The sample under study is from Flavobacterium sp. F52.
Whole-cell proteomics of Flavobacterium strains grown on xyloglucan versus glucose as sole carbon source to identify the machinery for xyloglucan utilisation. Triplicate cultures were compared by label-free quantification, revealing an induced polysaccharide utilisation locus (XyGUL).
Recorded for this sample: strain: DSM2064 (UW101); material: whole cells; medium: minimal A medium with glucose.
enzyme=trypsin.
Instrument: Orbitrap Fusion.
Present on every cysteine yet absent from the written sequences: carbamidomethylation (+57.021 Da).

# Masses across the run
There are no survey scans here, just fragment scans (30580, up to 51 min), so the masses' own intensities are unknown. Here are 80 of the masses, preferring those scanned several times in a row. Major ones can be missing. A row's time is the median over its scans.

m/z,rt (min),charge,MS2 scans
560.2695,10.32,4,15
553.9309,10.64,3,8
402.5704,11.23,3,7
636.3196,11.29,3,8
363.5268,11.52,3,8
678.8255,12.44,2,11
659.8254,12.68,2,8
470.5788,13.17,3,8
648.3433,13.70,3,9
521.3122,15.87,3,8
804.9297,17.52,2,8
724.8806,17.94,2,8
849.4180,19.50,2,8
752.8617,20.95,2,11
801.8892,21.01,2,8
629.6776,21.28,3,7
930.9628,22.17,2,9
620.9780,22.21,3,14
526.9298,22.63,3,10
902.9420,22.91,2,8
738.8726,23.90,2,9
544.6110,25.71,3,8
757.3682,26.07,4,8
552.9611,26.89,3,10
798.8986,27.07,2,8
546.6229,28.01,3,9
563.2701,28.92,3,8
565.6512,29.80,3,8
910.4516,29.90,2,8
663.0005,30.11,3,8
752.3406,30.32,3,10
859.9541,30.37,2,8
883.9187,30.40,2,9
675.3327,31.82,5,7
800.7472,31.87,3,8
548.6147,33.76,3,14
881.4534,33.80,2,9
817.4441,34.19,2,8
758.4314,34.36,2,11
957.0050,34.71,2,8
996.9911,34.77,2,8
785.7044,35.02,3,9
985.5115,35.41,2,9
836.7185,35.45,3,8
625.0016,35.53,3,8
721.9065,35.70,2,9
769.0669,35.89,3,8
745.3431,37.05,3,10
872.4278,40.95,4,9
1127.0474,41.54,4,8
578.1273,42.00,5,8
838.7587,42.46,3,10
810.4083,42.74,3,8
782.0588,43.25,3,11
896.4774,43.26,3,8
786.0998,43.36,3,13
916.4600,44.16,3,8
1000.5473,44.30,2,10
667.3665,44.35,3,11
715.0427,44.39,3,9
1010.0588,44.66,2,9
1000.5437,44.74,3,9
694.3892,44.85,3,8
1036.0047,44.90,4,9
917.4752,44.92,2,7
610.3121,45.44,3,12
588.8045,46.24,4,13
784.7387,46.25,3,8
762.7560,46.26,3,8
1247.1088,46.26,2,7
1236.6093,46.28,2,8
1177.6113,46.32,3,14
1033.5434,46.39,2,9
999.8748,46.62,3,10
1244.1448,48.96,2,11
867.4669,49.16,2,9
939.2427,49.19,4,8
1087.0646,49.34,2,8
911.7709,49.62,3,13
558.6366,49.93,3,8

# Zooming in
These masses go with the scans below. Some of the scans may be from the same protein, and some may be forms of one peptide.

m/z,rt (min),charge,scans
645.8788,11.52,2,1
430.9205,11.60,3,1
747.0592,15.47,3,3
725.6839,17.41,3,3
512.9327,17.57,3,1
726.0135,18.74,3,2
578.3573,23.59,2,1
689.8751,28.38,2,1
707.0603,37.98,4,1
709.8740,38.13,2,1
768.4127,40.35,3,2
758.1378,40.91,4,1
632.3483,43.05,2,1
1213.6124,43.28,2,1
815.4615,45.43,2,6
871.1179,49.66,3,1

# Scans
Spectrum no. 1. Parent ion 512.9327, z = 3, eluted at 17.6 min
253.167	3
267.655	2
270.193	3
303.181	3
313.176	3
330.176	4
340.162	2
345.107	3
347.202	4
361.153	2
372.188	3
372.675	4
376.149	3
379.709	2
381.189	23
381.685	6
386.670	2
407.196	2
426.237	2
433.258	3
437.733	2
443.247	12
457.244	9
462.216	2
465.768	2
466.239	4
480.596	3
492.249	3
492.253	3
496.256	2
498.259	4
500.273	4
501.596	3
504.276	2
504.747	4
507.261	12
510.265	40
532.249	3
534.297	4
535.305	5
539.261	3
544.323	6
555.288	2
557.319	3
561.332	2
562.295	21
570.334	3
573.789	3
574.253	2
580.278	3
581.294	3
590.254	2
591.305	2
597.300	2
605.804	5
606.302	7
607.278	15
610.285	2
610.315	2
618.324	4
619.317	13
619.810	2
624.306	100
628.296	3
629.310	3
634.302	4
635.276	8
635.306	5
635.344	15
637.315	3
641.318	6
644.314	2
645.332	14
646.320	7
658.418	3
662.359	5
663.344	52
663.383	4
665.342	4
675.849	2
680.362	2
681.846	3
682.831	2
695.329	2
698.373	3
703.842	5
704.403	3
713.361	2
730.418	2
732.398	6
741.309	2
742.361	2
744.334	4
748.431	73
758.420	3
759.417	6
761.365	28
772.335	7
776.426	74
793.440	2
Top candidate: LRYETLHNYTAR - very strong, 99%
Ion assignments: 624.306 is y5; 776.426 is b6; 748.431 is a6; 663.344 is b5; 510.265 is y4; 761.365 is y6; 381.189 is y6^2+; 562.295 is b4; 607.278 is y5-NH3; 645.332 is b5-H2O; 507.261 is precursor-NH3^3+; 457.244 is b7^2+; 646.320 is b10^2+; 606.302 is y5-H2O; 703.842 is y11-NH3^2+; 330.176 is y3-NH3; 347.202 is y3; 372.675 is y6-NH3^2+; 534.297 is a4; 634.302 is y10^2+; 466.239 is internal-TLHN; 744.334 is y6-NH3; 758.420 is b6-H2O; 492.253 is y4-H2O; 433.258 is b3; 253.167 is b2-NH3; 270.193 is b2; 681.846 is b11^2+; 637.315 is b10-H2O^2+; 372.188 is y6-H2O^2+; 437.733 is y7^2+; 379.709 is b6-H2O^2+

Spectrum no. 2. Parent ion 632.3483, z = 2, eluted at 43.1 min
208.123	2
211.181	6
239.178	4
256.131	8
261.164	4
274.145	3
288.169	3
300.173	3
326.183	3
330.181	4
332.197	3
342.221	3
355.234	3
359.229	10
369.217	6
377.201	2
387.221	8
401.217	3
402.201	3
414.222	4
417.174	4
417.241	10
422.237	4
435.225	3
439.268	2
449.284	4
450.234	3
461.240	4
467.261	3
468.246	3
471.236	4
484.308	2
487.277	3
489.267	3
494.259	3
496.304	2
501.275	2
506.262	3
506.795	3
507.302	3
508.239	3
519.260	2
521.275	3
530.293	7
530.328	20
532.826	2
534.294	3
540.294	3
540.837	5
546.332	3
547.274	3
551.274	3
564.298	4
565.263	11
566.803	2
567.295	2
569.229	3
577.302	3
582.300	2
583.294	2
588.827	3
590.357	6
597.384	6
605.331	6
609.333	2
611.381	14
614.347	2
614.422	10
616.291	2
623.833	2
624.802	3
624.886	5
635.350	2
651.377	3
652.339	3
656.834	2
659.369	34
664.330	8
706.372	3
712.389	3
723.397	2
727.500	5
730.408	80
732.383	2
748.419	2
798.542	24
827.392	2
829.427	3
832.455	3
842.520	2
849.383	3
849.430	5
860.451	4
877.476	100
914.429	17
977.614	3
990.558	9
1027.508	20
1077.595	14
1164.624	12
Top candidate: VSSLFAELLER - very strong, 99%
From: HTH-type transcriptional activator RhaS (rhaS_5, A0AAC9D3Z3, Flavobacterium anhuiense)
Ion assignments: 877.476 is y7; 730.408 is y6; 659.369 is y5; 530.328 is y4; 1077.595 is y9; 1164.624 is y10; 359.229 is a4; 417.241 is y3; 990.558 is y8; 256.131 is b3-H2O; 387.221 is b4; 530.293 is y9-H2O^2+; 369.217 is b4-H2O; 605.331 is b6; 860.451 is y7-NH3; 461.240 is internal-LFAE; 332.197 is internal-LFA; 712.389 is y6-H2O; 435.225 is internal-SSLF; 534.294 is b5; 274.145 is b3; 487.277 is y8-NH3^2+; 623.833 is precursor-NH3^2+

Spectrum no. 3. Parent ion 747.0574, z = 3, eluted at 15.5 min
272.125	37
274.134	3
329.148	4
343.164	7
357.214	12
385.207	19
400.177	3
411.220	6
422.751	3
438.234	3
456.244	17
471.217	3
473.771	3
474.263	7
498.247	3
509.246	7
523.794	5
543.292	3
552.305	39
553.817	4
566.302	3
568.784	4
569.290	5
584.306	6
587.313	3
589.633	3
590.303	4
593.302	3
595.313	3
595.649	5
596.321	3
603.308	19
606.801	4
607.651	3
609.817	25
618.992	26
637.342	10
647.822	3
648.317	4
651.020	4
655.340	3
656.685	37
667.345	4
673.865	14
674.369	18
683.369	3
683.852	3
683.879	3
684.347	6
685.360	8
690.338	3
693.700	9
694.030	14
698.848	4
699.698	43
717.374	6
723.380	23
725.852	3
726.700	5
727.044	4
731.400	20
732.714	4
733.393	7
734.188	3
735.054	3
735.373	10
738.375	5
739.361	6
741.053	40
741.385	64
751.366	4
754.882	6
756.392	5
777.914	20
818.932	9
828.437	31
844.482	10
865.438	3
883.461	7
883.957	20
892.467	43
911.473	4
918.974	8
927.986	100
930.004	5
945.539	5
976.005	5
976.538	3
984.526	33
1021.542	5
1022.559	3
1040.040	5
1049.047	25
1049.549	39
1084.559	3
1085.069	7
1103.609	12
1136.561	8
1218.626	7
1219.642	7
Top candidate: unknown

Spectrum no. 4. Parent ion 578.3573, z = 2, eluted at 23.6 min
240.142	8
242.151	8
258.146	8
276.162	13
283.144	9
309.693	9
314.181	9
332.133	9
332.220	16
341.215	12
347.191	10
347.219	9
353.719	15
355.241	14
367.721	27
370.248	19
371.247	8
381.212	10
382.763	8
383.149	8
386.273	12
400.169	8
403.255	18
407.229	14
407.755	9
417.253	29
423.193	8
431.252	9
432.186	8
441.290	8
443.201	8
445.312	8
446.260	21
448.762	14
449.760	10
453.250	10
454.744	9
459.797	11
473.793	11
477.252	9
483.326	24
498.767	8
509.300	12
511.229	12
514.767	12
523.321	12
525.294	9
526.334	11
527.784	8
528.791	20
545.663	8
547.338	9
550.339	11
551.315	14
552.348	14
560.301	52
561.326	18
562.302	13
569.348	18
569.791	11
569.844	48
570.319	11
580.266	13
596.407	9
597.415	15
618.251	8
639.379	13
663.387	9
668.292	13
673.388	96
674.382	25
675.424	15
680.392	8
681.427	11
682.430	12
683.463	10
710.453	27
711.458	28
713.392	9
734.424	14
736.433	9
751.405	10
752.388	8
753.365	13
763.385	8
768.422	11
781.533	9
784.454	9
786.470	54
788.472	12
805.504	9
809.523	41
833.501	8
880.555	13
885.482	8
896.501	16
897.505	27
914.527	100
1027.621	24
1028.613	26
Top candidate: KIQILNVAEK - very strong, 99%
From: TetR family transcriptional regulator (NU08_0182, A0A444W4D2, Flavobacterium anhuiense)
Ion assignments: 914.527 is y8; 673.388 is y6; 786.470 is y7; 560.301 is y5; 569.844 is precursor-NH3^2+; 809.523 is b7; 897.505 is y8-NH3; 710.453 is b6; 483.326 is b4; 1027.621 is y9; 446.260 is y4; 370.248 is b3; 569.348 is precursor-H2O^2+; 448.762 is y8-H2O^2+; 880.555 is b8; 341.215 is internal-ILN; 347.191 is y3; 347.219 is b6-NH3^2+; 781.533 is a7; 596.407 is b5; 258.146 is y2-H2O

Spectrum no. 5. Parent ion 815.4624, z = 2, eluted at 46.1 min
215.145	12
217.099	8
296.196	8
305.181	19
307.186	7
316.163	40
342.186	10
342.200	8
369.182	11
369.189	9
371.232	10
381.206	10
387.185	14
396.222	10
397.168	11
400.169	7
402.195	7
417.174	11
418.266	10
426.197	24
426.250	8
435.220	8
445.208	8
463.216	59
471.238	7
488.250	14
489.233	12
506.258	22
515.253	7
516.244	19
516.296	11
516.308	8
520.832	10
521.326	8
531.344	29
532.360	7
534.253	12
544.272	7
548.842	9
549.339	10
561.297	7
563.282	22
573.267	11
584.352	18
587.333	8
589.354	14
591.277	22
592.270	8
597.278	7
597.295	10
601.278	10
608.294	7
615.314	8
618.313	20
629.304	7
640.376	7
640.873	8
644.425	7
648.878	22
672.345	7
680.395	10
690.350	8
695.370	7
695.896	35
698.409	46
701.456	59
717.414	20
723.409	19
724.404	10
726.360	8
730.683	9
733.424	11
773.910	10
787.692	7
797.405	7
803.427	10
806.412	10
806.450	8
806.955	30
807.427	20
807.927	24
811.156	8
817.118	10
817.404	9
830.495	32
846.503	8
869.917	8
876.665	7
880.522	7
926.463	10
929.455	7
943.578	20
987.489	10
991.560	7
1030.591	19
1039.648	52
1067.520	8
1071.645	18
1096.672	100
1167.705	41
Top candidate: FSVEAGPQLGILLSAK - very strong, 99%
From: Outer membrane protein beta-barrel domain-containing protein (SAMN02927916_3821, A0ABY0M0P6, Flavobacterium anhuiense)
Ion assignments: 1096.672 is y11; 463.216 is b4; 701.456 is y7; 1039.648 is y10; 698.409 is y14^2+; 1167.705 is y12; 316.163 is b3-H2O; 806.955 is precursor-NH3^2+; 531.344 is y5; 563.282 is a6; 648.878 is y13^2+; 591.277 is b6; 506.258 is a5; 305.181 is y3; 516.244 is b5-H2O; 584.352 is y12^2+; 387.185 is internal-SVEA; 534.253 is b5; 733.424 is y15-NH3^2+; 573.267 is b6-H2O; 418.266 is y4; 549.339 is y11^2+ M+1; 396.222 is internal-GPQL; 548.842 is y11^2+; 640.873 is y13-NH3^2+ M+1; 806.450 is precursor-H2O^2+; 217.099 is b2-H2O; 435.220 is a4; 445.208 is b4-H2O; 644.425 is y6; 640.376 is y13-NH3^2+; 929.455 is b9

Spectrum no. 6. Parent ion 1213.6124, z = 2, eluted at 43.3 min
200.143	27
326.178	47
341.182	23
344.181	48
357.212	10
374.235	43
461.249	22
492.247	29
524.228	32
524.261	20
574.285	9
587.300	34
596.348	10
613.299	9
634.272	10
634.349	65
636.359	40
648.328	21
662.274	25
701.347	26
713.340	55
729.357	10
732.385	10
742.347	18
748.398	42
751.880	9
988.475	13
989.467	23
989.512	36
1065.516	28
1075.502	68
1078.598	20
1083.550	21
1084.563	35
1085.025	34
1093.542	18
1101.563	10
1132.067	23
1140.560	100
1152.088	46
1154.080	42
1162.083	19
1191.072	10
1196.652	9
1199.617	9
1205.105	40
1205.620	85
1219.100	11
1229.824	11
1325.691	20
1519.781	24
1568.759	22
Top candidate: NKTELDTWIETSFLNPYNIK - strong, 90%
Ion assignments: 1140.560 is b19^2+; 1075.502 is b18-NH3^2+; 634.349 is y5; 344.181 is internal-TEL; 326.178 is b3-H2O; 374.235 is y3; 748.398 is y6; 1205.105 is precursor-NH3^2+; 701.347 is b6; 1132.067 is b19-NH3^2+; 1083.550 is b9-H2O; 1325.691 is y11; 988.475 is b8; 357.212 is y3-NH3; 1101.563 is b9; 1196.652 is y10

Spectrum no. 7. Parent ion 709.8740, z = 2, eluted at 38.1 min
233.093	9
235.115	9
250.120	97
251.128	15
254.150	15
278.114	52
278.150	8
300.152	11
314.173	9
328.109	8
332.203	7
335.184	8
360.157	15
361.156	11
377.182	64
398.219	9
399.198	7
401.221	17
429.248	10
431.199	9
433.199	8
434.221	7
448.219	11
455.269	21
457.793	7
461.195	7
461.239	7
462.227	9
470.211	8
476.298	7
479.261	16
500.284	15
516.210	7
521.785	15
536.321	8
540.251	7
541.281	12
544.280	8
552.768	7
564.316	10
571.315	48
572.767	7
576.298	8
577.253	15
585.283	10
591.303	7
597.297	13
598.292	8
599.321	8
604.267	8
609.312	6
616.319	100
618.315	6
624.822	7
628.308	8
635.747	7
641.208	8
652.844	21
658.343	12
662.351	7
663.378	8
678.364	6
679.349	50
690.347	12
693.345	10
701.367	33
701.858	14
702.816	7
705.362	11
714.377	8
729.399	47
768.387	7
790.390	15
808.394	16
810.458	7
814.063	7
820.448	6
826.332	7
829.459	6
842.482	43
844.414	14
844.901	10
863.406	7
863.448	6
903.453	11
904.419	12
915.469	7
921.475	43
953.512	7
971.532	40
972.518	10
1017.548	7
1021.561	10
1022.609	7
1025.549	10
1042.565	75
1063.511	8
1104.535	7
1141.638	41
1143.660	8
Top candidate: NYVAELIHFGQK - very strong, 99%
From: HTH-type transcriptional activator RhaS (rhaS_5, A0AAC9D3Z3, Flavobacterium anhuiense)
Ion assignments: 616.319 is y5; 250.120 is a2; 1042.565 is y9; 377.182 is b3; 278.114 is b2; 571.315 is y10^2+; 729.399 is y6; 842.482 is y7; 1141.638 is y10; 971.532 is y8; 701.367 is precursor-NH3^2+; 652.844 is y11^2+; 479.261 is y4; 577.253 is b5; 360.157 is b3-NH3; 521.785 is y9^2+; 690.347 is b6; 300.152 is internal-VAE; 448.219 is b4; 1025.549 is y9-NH3; 314.173 is internal-AEL; 398.219 is internal-IHF; 431.199 is b4-NH3; 462.227 is y4-NH3; 470.211 is internal-HFGQ; 544.280 is b9^2+; 628.308 is b11-NH3^2+; 953.512 is y8-H2O; 662.351 is a6

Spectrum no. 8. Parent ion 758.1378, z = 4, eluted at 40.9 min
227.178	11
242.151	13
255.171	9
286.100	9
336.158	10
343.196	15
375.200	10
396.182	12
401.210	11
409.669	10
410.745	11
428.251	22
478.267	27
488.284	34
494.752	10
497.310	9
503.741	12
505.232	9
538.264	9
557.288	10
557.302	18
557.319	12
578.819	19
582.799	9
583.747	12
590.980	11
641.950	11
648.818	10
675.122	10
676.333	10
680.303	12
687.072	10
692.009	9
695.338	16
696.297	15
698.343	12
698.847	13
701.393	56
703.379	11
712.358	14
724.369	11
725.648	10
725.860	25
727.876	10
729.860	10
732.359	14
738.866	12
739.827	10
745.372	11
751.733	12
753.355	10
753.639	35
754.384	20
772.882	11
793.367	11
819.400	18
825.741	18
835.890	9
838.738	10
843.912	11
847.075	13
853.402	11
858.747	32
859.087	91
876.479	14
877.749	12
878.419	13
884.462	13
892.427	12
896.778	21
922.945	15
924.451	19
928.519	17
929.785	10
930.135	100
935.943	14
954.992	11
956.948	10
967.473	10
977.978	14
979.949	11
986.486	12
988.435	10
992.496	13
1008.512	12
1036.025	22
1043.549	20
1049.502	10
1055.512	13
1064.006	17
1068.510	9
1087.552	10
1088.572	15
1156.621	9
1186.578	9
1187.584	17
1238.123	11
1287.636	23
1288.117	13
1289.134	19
Top candidate: unassigned

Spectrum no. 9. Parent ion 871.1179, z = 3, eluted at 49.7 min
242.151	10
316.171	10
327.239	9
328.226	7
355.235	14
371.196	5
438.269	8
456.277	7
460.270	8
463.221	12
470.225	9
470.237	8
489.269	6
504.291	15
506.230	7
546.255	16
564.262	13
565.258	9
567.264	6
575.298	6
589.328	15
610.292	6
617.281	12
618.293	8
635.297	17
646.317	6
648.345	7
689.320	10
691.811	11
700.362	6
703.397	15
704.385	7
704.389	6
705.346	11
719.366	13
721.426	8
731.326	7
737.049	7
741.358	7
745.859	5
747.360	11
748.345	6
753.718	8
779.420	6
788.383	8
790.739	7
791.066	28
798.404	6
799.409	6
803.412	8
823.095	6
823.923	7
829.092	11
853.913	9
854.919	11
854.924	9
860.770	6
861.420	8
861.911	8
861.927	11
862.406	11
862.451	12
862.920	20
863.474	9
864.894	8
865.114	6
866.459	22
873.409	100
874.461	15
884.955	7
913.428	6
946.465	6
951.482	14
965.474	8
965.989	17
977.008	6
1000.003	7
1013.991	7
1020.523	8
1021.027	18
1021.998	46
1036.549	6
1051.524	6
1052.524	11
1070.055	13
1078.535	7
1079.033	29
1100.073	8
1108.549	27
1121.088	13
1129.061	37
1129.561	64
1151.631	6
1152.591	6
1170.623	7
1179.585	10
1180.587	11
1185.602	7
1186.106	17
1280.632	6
Top candidate: GAIITLNCETDFVGKNEAFVTLAK - strong, 90%
Ion assignments: 1129.561 is y20^2+ M+1; 1021.998 is y18^2+; 1129.061 is y20^2+; 1186.106 is y21^2+ M+1; 589.328 is y11^2+; 703.397 is y13-H2O^2+; 355.235 is b4; 242.151 is b3; 327.239 is a4; 438.269 is b5-H2O; 1078.535 is y19^2+; 884.955 is y16^2+; 790.739 is y21^3+; 1185.602 is y21^2+; 456.277 is b5; 865.114 is precursor-H2O^3+
Likely co-fragmented peptide: FSVETAGTFDLDAELK (2+, m/z 871.93): 463.221 is b4; 564.262 is b5; 803.412 is y7; 1051.524 is y9; 1108.549 is y10; 1179.585 is y11; 1280.632 is y12

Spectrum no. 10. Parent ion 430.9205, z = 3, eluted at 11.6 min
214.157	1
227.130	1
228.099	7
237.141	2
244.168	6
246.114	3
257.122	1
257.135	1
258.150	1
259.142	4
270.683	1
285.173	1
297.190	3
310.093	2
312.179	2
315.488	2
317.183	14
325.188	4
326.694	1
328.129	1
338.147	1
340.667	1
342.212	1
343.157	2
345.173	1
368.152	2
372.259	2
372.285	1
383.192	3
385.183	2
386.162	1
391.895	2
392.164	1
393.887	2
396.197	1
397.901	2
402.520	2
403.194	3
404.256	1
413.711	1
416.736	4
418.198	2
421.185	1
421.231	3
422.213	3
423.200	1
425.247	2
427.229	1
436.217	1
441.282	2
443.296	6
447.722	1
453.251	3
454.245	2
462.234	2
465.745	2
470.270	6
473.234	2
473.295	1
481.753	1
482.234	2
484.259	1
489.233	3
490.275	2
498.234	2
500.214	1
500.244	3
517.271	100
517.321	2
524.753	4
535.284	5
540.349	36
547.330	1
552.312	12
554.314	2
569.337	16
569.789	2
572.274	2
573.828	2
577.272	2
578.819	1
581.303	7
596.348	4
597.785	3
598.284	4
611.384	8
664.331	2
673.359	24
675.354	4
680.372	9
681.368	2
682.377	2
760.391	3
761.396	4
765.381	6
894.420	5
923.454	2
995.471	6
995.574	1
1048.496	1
Top candidate: VPVQQQAPAKPK - very strong, 99%
Ion assignments: 540.349 is y5; 552.312 is b5; 680.372 is b6; 611.384 is y6; 581.303 is internal-PVQQQ; 244.168 is y2; 443.296 is y4; 535.284 is b5-NH3; 596.348 is y11^2+; 325.188 is internal-PVQ; 297.190 is internal-PAK; 372.259 is y3; 397.901 is y11^3+; 425.247 is precursor-NH3^3+; 385.183 is internal-QQQ; 270.683 is y5^2+; 995.574 is y9
Likely co-fragmented peptide: TSGVPGTSR (2+, m/z 431.22): 345.173 is b4; 517.271 is y5; 673.359 is y7; 760.391 is y8

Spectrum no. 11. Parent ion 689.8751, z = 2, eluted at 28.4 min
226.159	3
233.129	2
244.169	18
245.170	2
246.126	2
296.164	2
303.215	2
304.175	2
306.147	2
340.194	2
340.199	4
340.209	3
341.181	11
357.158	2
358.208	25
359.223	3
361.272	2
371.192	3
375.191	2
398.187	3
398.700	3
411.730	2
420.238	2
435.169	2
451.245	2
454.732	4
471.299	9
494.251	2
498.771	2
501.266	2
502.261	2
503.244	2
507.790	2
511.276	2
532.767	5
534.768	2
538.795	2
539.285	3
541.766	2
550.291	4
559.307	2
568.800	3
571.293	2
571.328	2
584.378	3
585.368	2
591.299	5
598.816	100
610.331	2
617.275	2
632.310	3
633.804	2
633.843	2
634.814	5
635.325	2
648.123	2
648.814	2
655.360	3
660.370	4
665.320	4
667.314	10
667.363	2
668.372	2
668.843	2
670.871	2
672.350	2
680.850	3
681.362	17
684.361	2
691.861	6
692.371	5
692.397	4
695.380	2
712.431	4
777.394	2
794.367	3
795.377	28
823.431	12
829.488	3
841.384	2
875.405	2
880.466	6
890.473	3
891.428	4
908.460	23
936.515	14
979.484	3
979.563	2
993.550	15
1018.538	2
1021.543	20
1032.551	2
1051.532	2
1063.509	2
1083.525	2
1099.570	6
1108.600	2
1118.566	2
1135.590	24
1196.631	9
Top candidate: RFFSEQLINPK - very strong, 99%
Ion assignments: 795.377 is b6; 358.208 is y3; 1135.590 is b9; 908.460 is b7; 1021.543 is b8; 244.169 is y2; 681.362 is precursor-NH3^2+; 993.550 is a8; 341.181 is y3-NH3; 667.314 is b5; 471.299 is y4; 880.466 is a7; 712.431 is y6; 891.428 is b7-NH3; 340.199 is y3-H2O; 454.732 is b7^2+; 371.192 is internal-EQL; 584.378 is y5; 398.187 is b6^2+; 1118.566 is b9-NH3; 451.245 is b3; 511.276 is b8^2+; 304.175 is b2

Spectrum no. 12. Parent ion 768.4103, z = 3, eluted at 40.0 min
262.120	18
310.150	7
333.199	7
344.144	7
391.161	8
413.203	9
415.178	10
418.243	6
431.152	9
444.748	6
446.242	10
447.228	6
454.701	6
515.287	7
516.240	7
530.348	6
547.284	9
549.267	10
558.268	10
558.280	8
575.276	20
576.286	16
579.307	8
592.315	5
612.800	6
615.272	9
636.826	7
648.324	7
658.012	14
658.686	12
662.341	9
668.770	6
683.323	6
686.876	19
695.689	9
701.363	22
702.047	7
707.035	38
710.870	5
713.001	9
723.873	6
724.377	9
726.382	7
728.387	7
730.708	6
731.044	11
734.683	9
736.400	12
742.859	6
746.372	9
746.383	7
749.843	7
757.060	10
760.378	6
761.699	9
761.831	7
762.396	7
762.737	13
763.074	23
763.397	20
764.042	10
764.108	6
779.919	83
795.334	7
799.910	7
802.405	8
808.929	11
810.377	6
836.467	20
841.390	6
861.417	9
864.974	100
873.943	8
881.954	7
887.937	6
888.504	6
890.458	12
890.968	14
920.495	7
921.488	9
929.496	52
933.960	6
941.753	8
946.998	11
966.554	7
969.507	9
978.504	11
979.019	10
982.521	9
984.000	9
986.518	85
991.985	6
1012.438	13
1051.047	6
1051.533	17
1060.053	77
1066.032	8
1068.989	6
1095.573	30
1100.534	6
Top candidate: IAFNEGISVEELLDKDNLKR - very strong, 99%
Ion assignments: 864.974 is y15^2+; 986.518 is y17^2+; 779.919 is y13^2+; 1060.053 is y18^2+; 929.496 is y16^2+; 707.035 is y18^3+; 1095.573 is y19^2+; 763.074 is precursor-NH3^3+ M+1; 575.276 is b5; 836.467 is y14^2+; 686.876 is y11^2+; 262.120 is internal-FN; 1051.533 is y18-NH3^2+; 658.012 is y17^3+; 762.737 is precursor-NH3^3+; 736.400 is y12^2+; 446.242 is b4; 547.284 is a5; 615.272 is b6-NH3; 391.161 is internal-FNE; 762.396 is precursor-H2O^3+; 920.495 is y16-H2O^2+; 1051.047 is y18-H2O^2+; 418.243 is a4; 444.748 is y7^2+; 530.348 is y4; 888.504 is y7

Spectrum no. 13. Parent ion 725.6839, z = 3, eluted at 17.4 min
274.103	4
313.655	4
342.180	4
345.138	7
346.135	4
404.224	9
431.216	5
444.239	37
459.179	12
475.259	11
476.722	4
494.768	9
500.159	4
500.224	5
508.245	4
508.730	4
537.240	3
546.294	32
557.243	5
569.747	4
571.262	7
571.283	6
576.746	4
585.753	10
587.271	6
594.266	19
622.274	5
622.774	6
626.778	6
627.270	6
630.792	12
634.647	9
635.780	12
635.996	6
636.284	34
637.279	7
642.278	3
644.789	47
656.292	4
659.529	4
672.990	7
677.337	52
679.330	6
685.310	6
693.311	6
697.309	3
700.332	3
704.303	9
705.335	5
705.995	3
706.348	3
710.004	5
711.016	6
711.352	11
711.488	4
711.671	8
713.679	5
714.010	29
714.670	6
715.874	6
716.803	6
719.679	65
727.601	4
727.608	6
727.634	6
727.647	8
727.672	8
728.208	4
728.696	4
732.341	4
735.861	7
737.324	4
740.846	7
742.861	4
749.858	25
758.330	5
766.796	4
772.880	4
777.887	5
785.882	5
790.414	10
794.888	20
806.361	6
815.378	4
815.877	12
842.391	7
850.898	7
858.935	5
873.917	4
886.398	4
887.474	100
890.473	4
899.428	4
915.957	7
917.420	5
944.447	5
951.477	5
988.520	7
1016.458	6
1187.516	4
Top candidate: GTDANKGDKEGNTPLMAAASAR - very strong, 99%
Ion assignments: 887.474 is y9; 719.679 is precursor-H2O^3+; 677.337 is y7; 644.789 is b13^2+; 444.239 is y9^2+; 636.284 is b13-NH3^2+; 546.294 is y6; 749.858 is b15^2+; 794.888 is y16^2+; 594.266 is b12^2+; 635.780 is b13-H2O^2+; 459.179 is b5; 475.259 is y5; 790.414 is y8; 585.753 is b12-NH3^2+; 404.224 is y4; 494.768 is y10^2+; 915.957 is y18^2+; 672.990 is y20^3+; 740.846 is b15-H2O^2+; 988.520 is y10; 345.138 is b4; 842.391 is b17-NH3^2+; 850.898 is b17^2+; 806.361 is b16-H2O^2+; 571.283 is y12-H2O^2+; 587.271 is b6; 627.270 is b7-NH3; 693.311 is b14^2+; 1016.458 is b10; 858.935 is y17^2+; 500.224 is b10-NH3^2+; 785.882 is y16-H2O^2+; 951.477 is y19^2+; 1187.516 is b12; 274.103 is b3; 508.730 is b10^2+; 815.378 is b16^2+; 342.180 is internal-PLM; 537.240 is b11^2+

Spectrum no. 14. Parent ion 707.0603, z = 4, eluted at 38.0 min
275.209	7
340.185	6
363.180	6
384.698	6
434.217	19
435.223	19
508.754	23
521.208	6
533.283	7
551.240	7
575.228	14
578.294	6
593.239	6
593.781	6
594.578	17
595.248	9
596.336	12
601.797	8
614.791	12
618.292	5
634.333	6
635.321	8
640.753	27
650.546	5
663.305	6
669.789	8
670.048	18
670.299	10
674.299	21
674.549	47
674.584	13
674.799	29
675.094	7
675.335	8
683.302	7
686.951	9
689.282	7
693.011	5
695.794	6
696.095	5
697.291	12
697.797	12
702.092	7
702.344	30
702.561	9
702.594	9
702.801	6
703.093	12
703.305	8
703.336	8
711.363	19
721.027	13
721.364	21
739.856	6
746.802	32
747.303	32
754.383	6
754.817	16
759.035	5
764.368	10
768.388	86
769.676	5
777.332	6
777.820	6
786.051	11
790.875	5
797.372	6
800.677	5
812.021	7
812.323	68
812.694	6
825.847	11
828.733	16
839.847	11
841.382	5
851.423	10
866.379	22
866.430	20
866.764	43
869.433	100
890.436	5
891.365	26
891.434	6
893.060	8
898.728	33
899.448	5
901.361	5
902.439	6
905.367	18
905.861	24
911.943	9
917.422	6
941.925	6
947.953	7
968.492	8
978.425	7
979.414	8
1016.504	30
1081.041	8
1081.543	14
Top candidate: MPYEAMDRGDNIDDWFTGDGYTKK - very strong, 99%
Ion assignments: 869.433 is y8; 768.388 is y7; 812.323 is b14^2+; 674.549 is y23^4+ M+1; 898.728 is y23^3+; 1016.504 is y9; 674.799 is y23^4+ M+2; 640.753 is b11^2+; 905.861 is b15^2+ M+1; 508.754 is y9^2+; 866.379 is y22^3+; 674.299 is y23^4+; 435.223 is y8^2+; 711.363 is y6; 905.367 is b15^2+; 754.817 is b13^2+; 575.228 is b10-NH3^2+; 596.336 is y5; 697.797 is b12^2+ M+1; 697.291 is b12^2+; 851.423 is y8-H2O; 764.368 is y13-H2O^2+; 702.561 is precursor-H2O^4+; 601.797 is y10^2+; 275.209 is y2; 812.021 is y21^3+; 702.801 is precursor-NH3^4+; 384.698 is y7^2+; 663.305 is y17^3+; 521.208 is b4

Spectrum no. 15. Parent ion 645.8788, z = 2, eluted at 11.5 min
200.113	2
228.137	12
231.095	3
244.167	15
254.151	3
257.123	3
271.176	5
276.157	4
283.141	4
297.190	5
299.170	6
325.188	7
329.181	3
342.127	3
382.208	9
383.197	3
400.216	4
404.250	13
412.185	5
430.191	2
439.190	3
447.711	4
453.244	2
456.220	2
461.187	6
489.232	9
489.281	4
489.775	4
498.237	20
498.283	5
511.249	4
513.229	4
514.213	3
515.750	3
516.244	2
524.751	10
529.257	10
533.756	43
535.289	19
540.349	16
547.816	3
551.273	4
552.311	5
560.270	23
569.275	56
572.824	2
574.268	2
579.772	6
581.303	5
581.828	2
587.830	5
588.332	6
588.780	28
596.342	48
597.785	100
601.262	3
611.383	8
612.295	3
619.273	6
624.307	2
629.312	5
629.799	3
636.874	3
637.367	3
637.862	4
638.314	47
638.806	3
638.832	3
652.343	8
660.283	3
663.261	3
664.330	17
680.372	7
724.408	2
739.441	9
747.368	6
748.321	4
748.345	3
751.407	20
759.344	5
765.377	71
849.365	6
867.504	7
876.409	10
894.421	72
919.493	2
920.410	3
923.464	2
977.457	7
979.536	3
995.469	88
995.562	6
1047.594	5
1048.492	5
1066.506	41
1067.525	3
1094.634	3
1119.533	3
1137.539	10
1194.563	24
The same neutral mass as scan 10, at another charge and at about the same time. Shared peaks include that scan's b5, b6, y2, y5, y6, y9 and y11^2+.
Top candidate: VPVQQQAPAKPK - very strong, 99%
Ion assignments: 596.342 is y11^2+; 751.407 is b7; 535.289 is b5-NH3; 540.349 is y5; 244.167 is y2; 739.441 is y7; 611.383 is y6; 867.504 is y8; 680.372 is b6; 995.562 is y9; 588.332 is y11-NH3^2+ M+1; 1047.594 is b10; 587.830 is y11-NH3^2+; 552.311 is b5; 498.283 is y9^2+; 489.775 is y9-NH3^2+; 637.367 is precursor-NH3^2+; 636.874 is precursor-H2O^2+; 1094.634 is y10; 547.816 is y10^2+; 572.824 is b11^2+; 919.493 is b9

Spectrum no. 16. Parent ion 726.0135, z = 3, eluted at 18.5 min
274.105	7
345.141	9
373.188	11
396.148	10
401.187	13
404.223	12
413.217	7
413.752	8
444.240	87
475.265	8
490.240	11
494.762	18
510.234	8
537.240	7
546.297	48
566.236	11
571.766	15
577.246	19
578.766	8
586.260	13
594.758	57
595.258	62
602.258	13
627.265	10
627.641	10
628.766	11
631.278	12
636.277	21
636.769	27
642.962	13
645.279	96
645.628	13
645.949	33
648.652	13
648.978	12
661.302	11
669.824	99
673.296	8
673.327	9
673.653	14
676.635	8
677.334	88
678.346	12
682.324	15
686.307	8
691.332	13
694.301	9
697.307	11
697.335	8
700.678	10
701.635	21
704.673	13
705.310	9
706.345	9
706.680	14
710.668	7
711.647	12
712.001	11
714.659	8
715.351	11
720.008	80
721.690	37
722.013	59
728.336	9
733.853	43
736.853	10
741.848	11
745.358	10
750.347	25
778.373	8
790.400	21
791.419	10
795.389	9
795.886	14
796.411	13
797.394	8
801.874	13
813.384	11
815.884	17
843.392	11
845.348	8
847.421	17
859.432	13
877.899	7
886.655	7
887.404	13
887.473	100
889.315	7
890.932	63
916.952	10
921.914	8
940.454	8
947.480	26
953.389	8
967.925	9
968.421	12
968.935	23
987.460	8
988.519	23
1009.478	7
Against scan 13, this peptide measures about 0.99 Da heavier. Shared peaks include that scan's y4, y5, y6, y7, y9, y9^2+, y10 and y10^2+. Moved by the same mass, divided by the ion's charge: that scan's b12^2+ to 594.758, b13^2+ to 645.279, b15^2+ to 750.347, b16^2+ to 815.884, y16^2+ to 795.389.
Top candidate: GTDANKGDKEGN(+0.98)TPLMAAASAR - very strong, 98%
Ion assignments: 887.473 is y9; 645.279 is b13^2+; 677.334 is y7; 444.240 is y9^2+; 720.008 is precursor-H2O^3+; 595.258 is b12^2+ M+1; 594.758 is b12^2+; 546.297 is y6; 636.769 is b13-NH3^2+; 750.347 is b15^2+; 988.519 is y10; 636.277 is b13-H2O^2+; 494.762 is y10^2+; 815.884 is b16^2+; 795.886 is y16^2+ M+1; 859.432 is y17^2+; 404.223 is y4; 741.848 is b15-NH3^2+; 627.265 is b7-NH3; 345.141 is b4; 795.389 is y16^2+; 475.265 is y5; 274.105 is b3; 413.217 is internal-PLMA; 537.240 is b11^2+; 1009.478 is y20^2+; 877.899 is b18-H2O^2+

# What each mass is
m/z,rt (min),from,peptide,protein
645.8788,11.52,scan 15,VPVQQQAPAKPK,-
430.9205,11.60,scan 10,VPVQQQAPAKPK,-
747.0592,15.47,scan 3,unknown,-
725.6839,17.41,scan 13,GTDANKGDKEGNTPLMAAASAR,-
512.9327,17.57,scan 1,LRYETLHNYTAR,-
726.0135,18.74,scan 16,GTDANKGDKEGN(+0.98)TPLMAAASAR,-
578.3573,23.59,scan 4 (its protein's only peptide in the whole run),KIQILNVAEK,TetR family transcriptional regulator (A0A444W4D2) (rests on one peptide)
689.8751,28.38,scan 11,RFFSEQLINPK,-
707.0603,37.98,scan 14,MPYEAMDRGDNIDDWFTGDGYTKK,-
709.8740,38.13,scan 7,NYVAELIHFGQK,HTH-type transcriptional activator RhaS (A0AAC9D3Z3)
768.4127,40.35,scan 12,IAFNEGISVEELLDKDNLKR,-
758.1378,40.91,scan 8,unknown,-
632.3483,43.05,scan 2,VSSLFAELLER,HTH-type transcriptional activator RhaS (A0AAC9D3Z3)
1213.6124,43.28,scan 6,NKTELDTWIETSFLNPYNIK,-
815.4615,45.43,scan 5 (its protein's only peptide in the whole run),FSVEAGPQLGILLSAK,Outer membrane protein beta-barrel domain-containing protein (A0ABY0M0P6) (rests on one peptide)
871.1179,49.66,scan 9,GAIITLNCETDFVGKNEAFVTLAK,-

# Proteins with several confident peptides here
- Scans 2 and 7: 2 peptides of HTH-type transcriptional activator RhaS (rhaS_5, A0AAC9D3Z3, Flavobacterium anhuiense). These scans cover residues 172-183 and 200-210 of its 307 residues.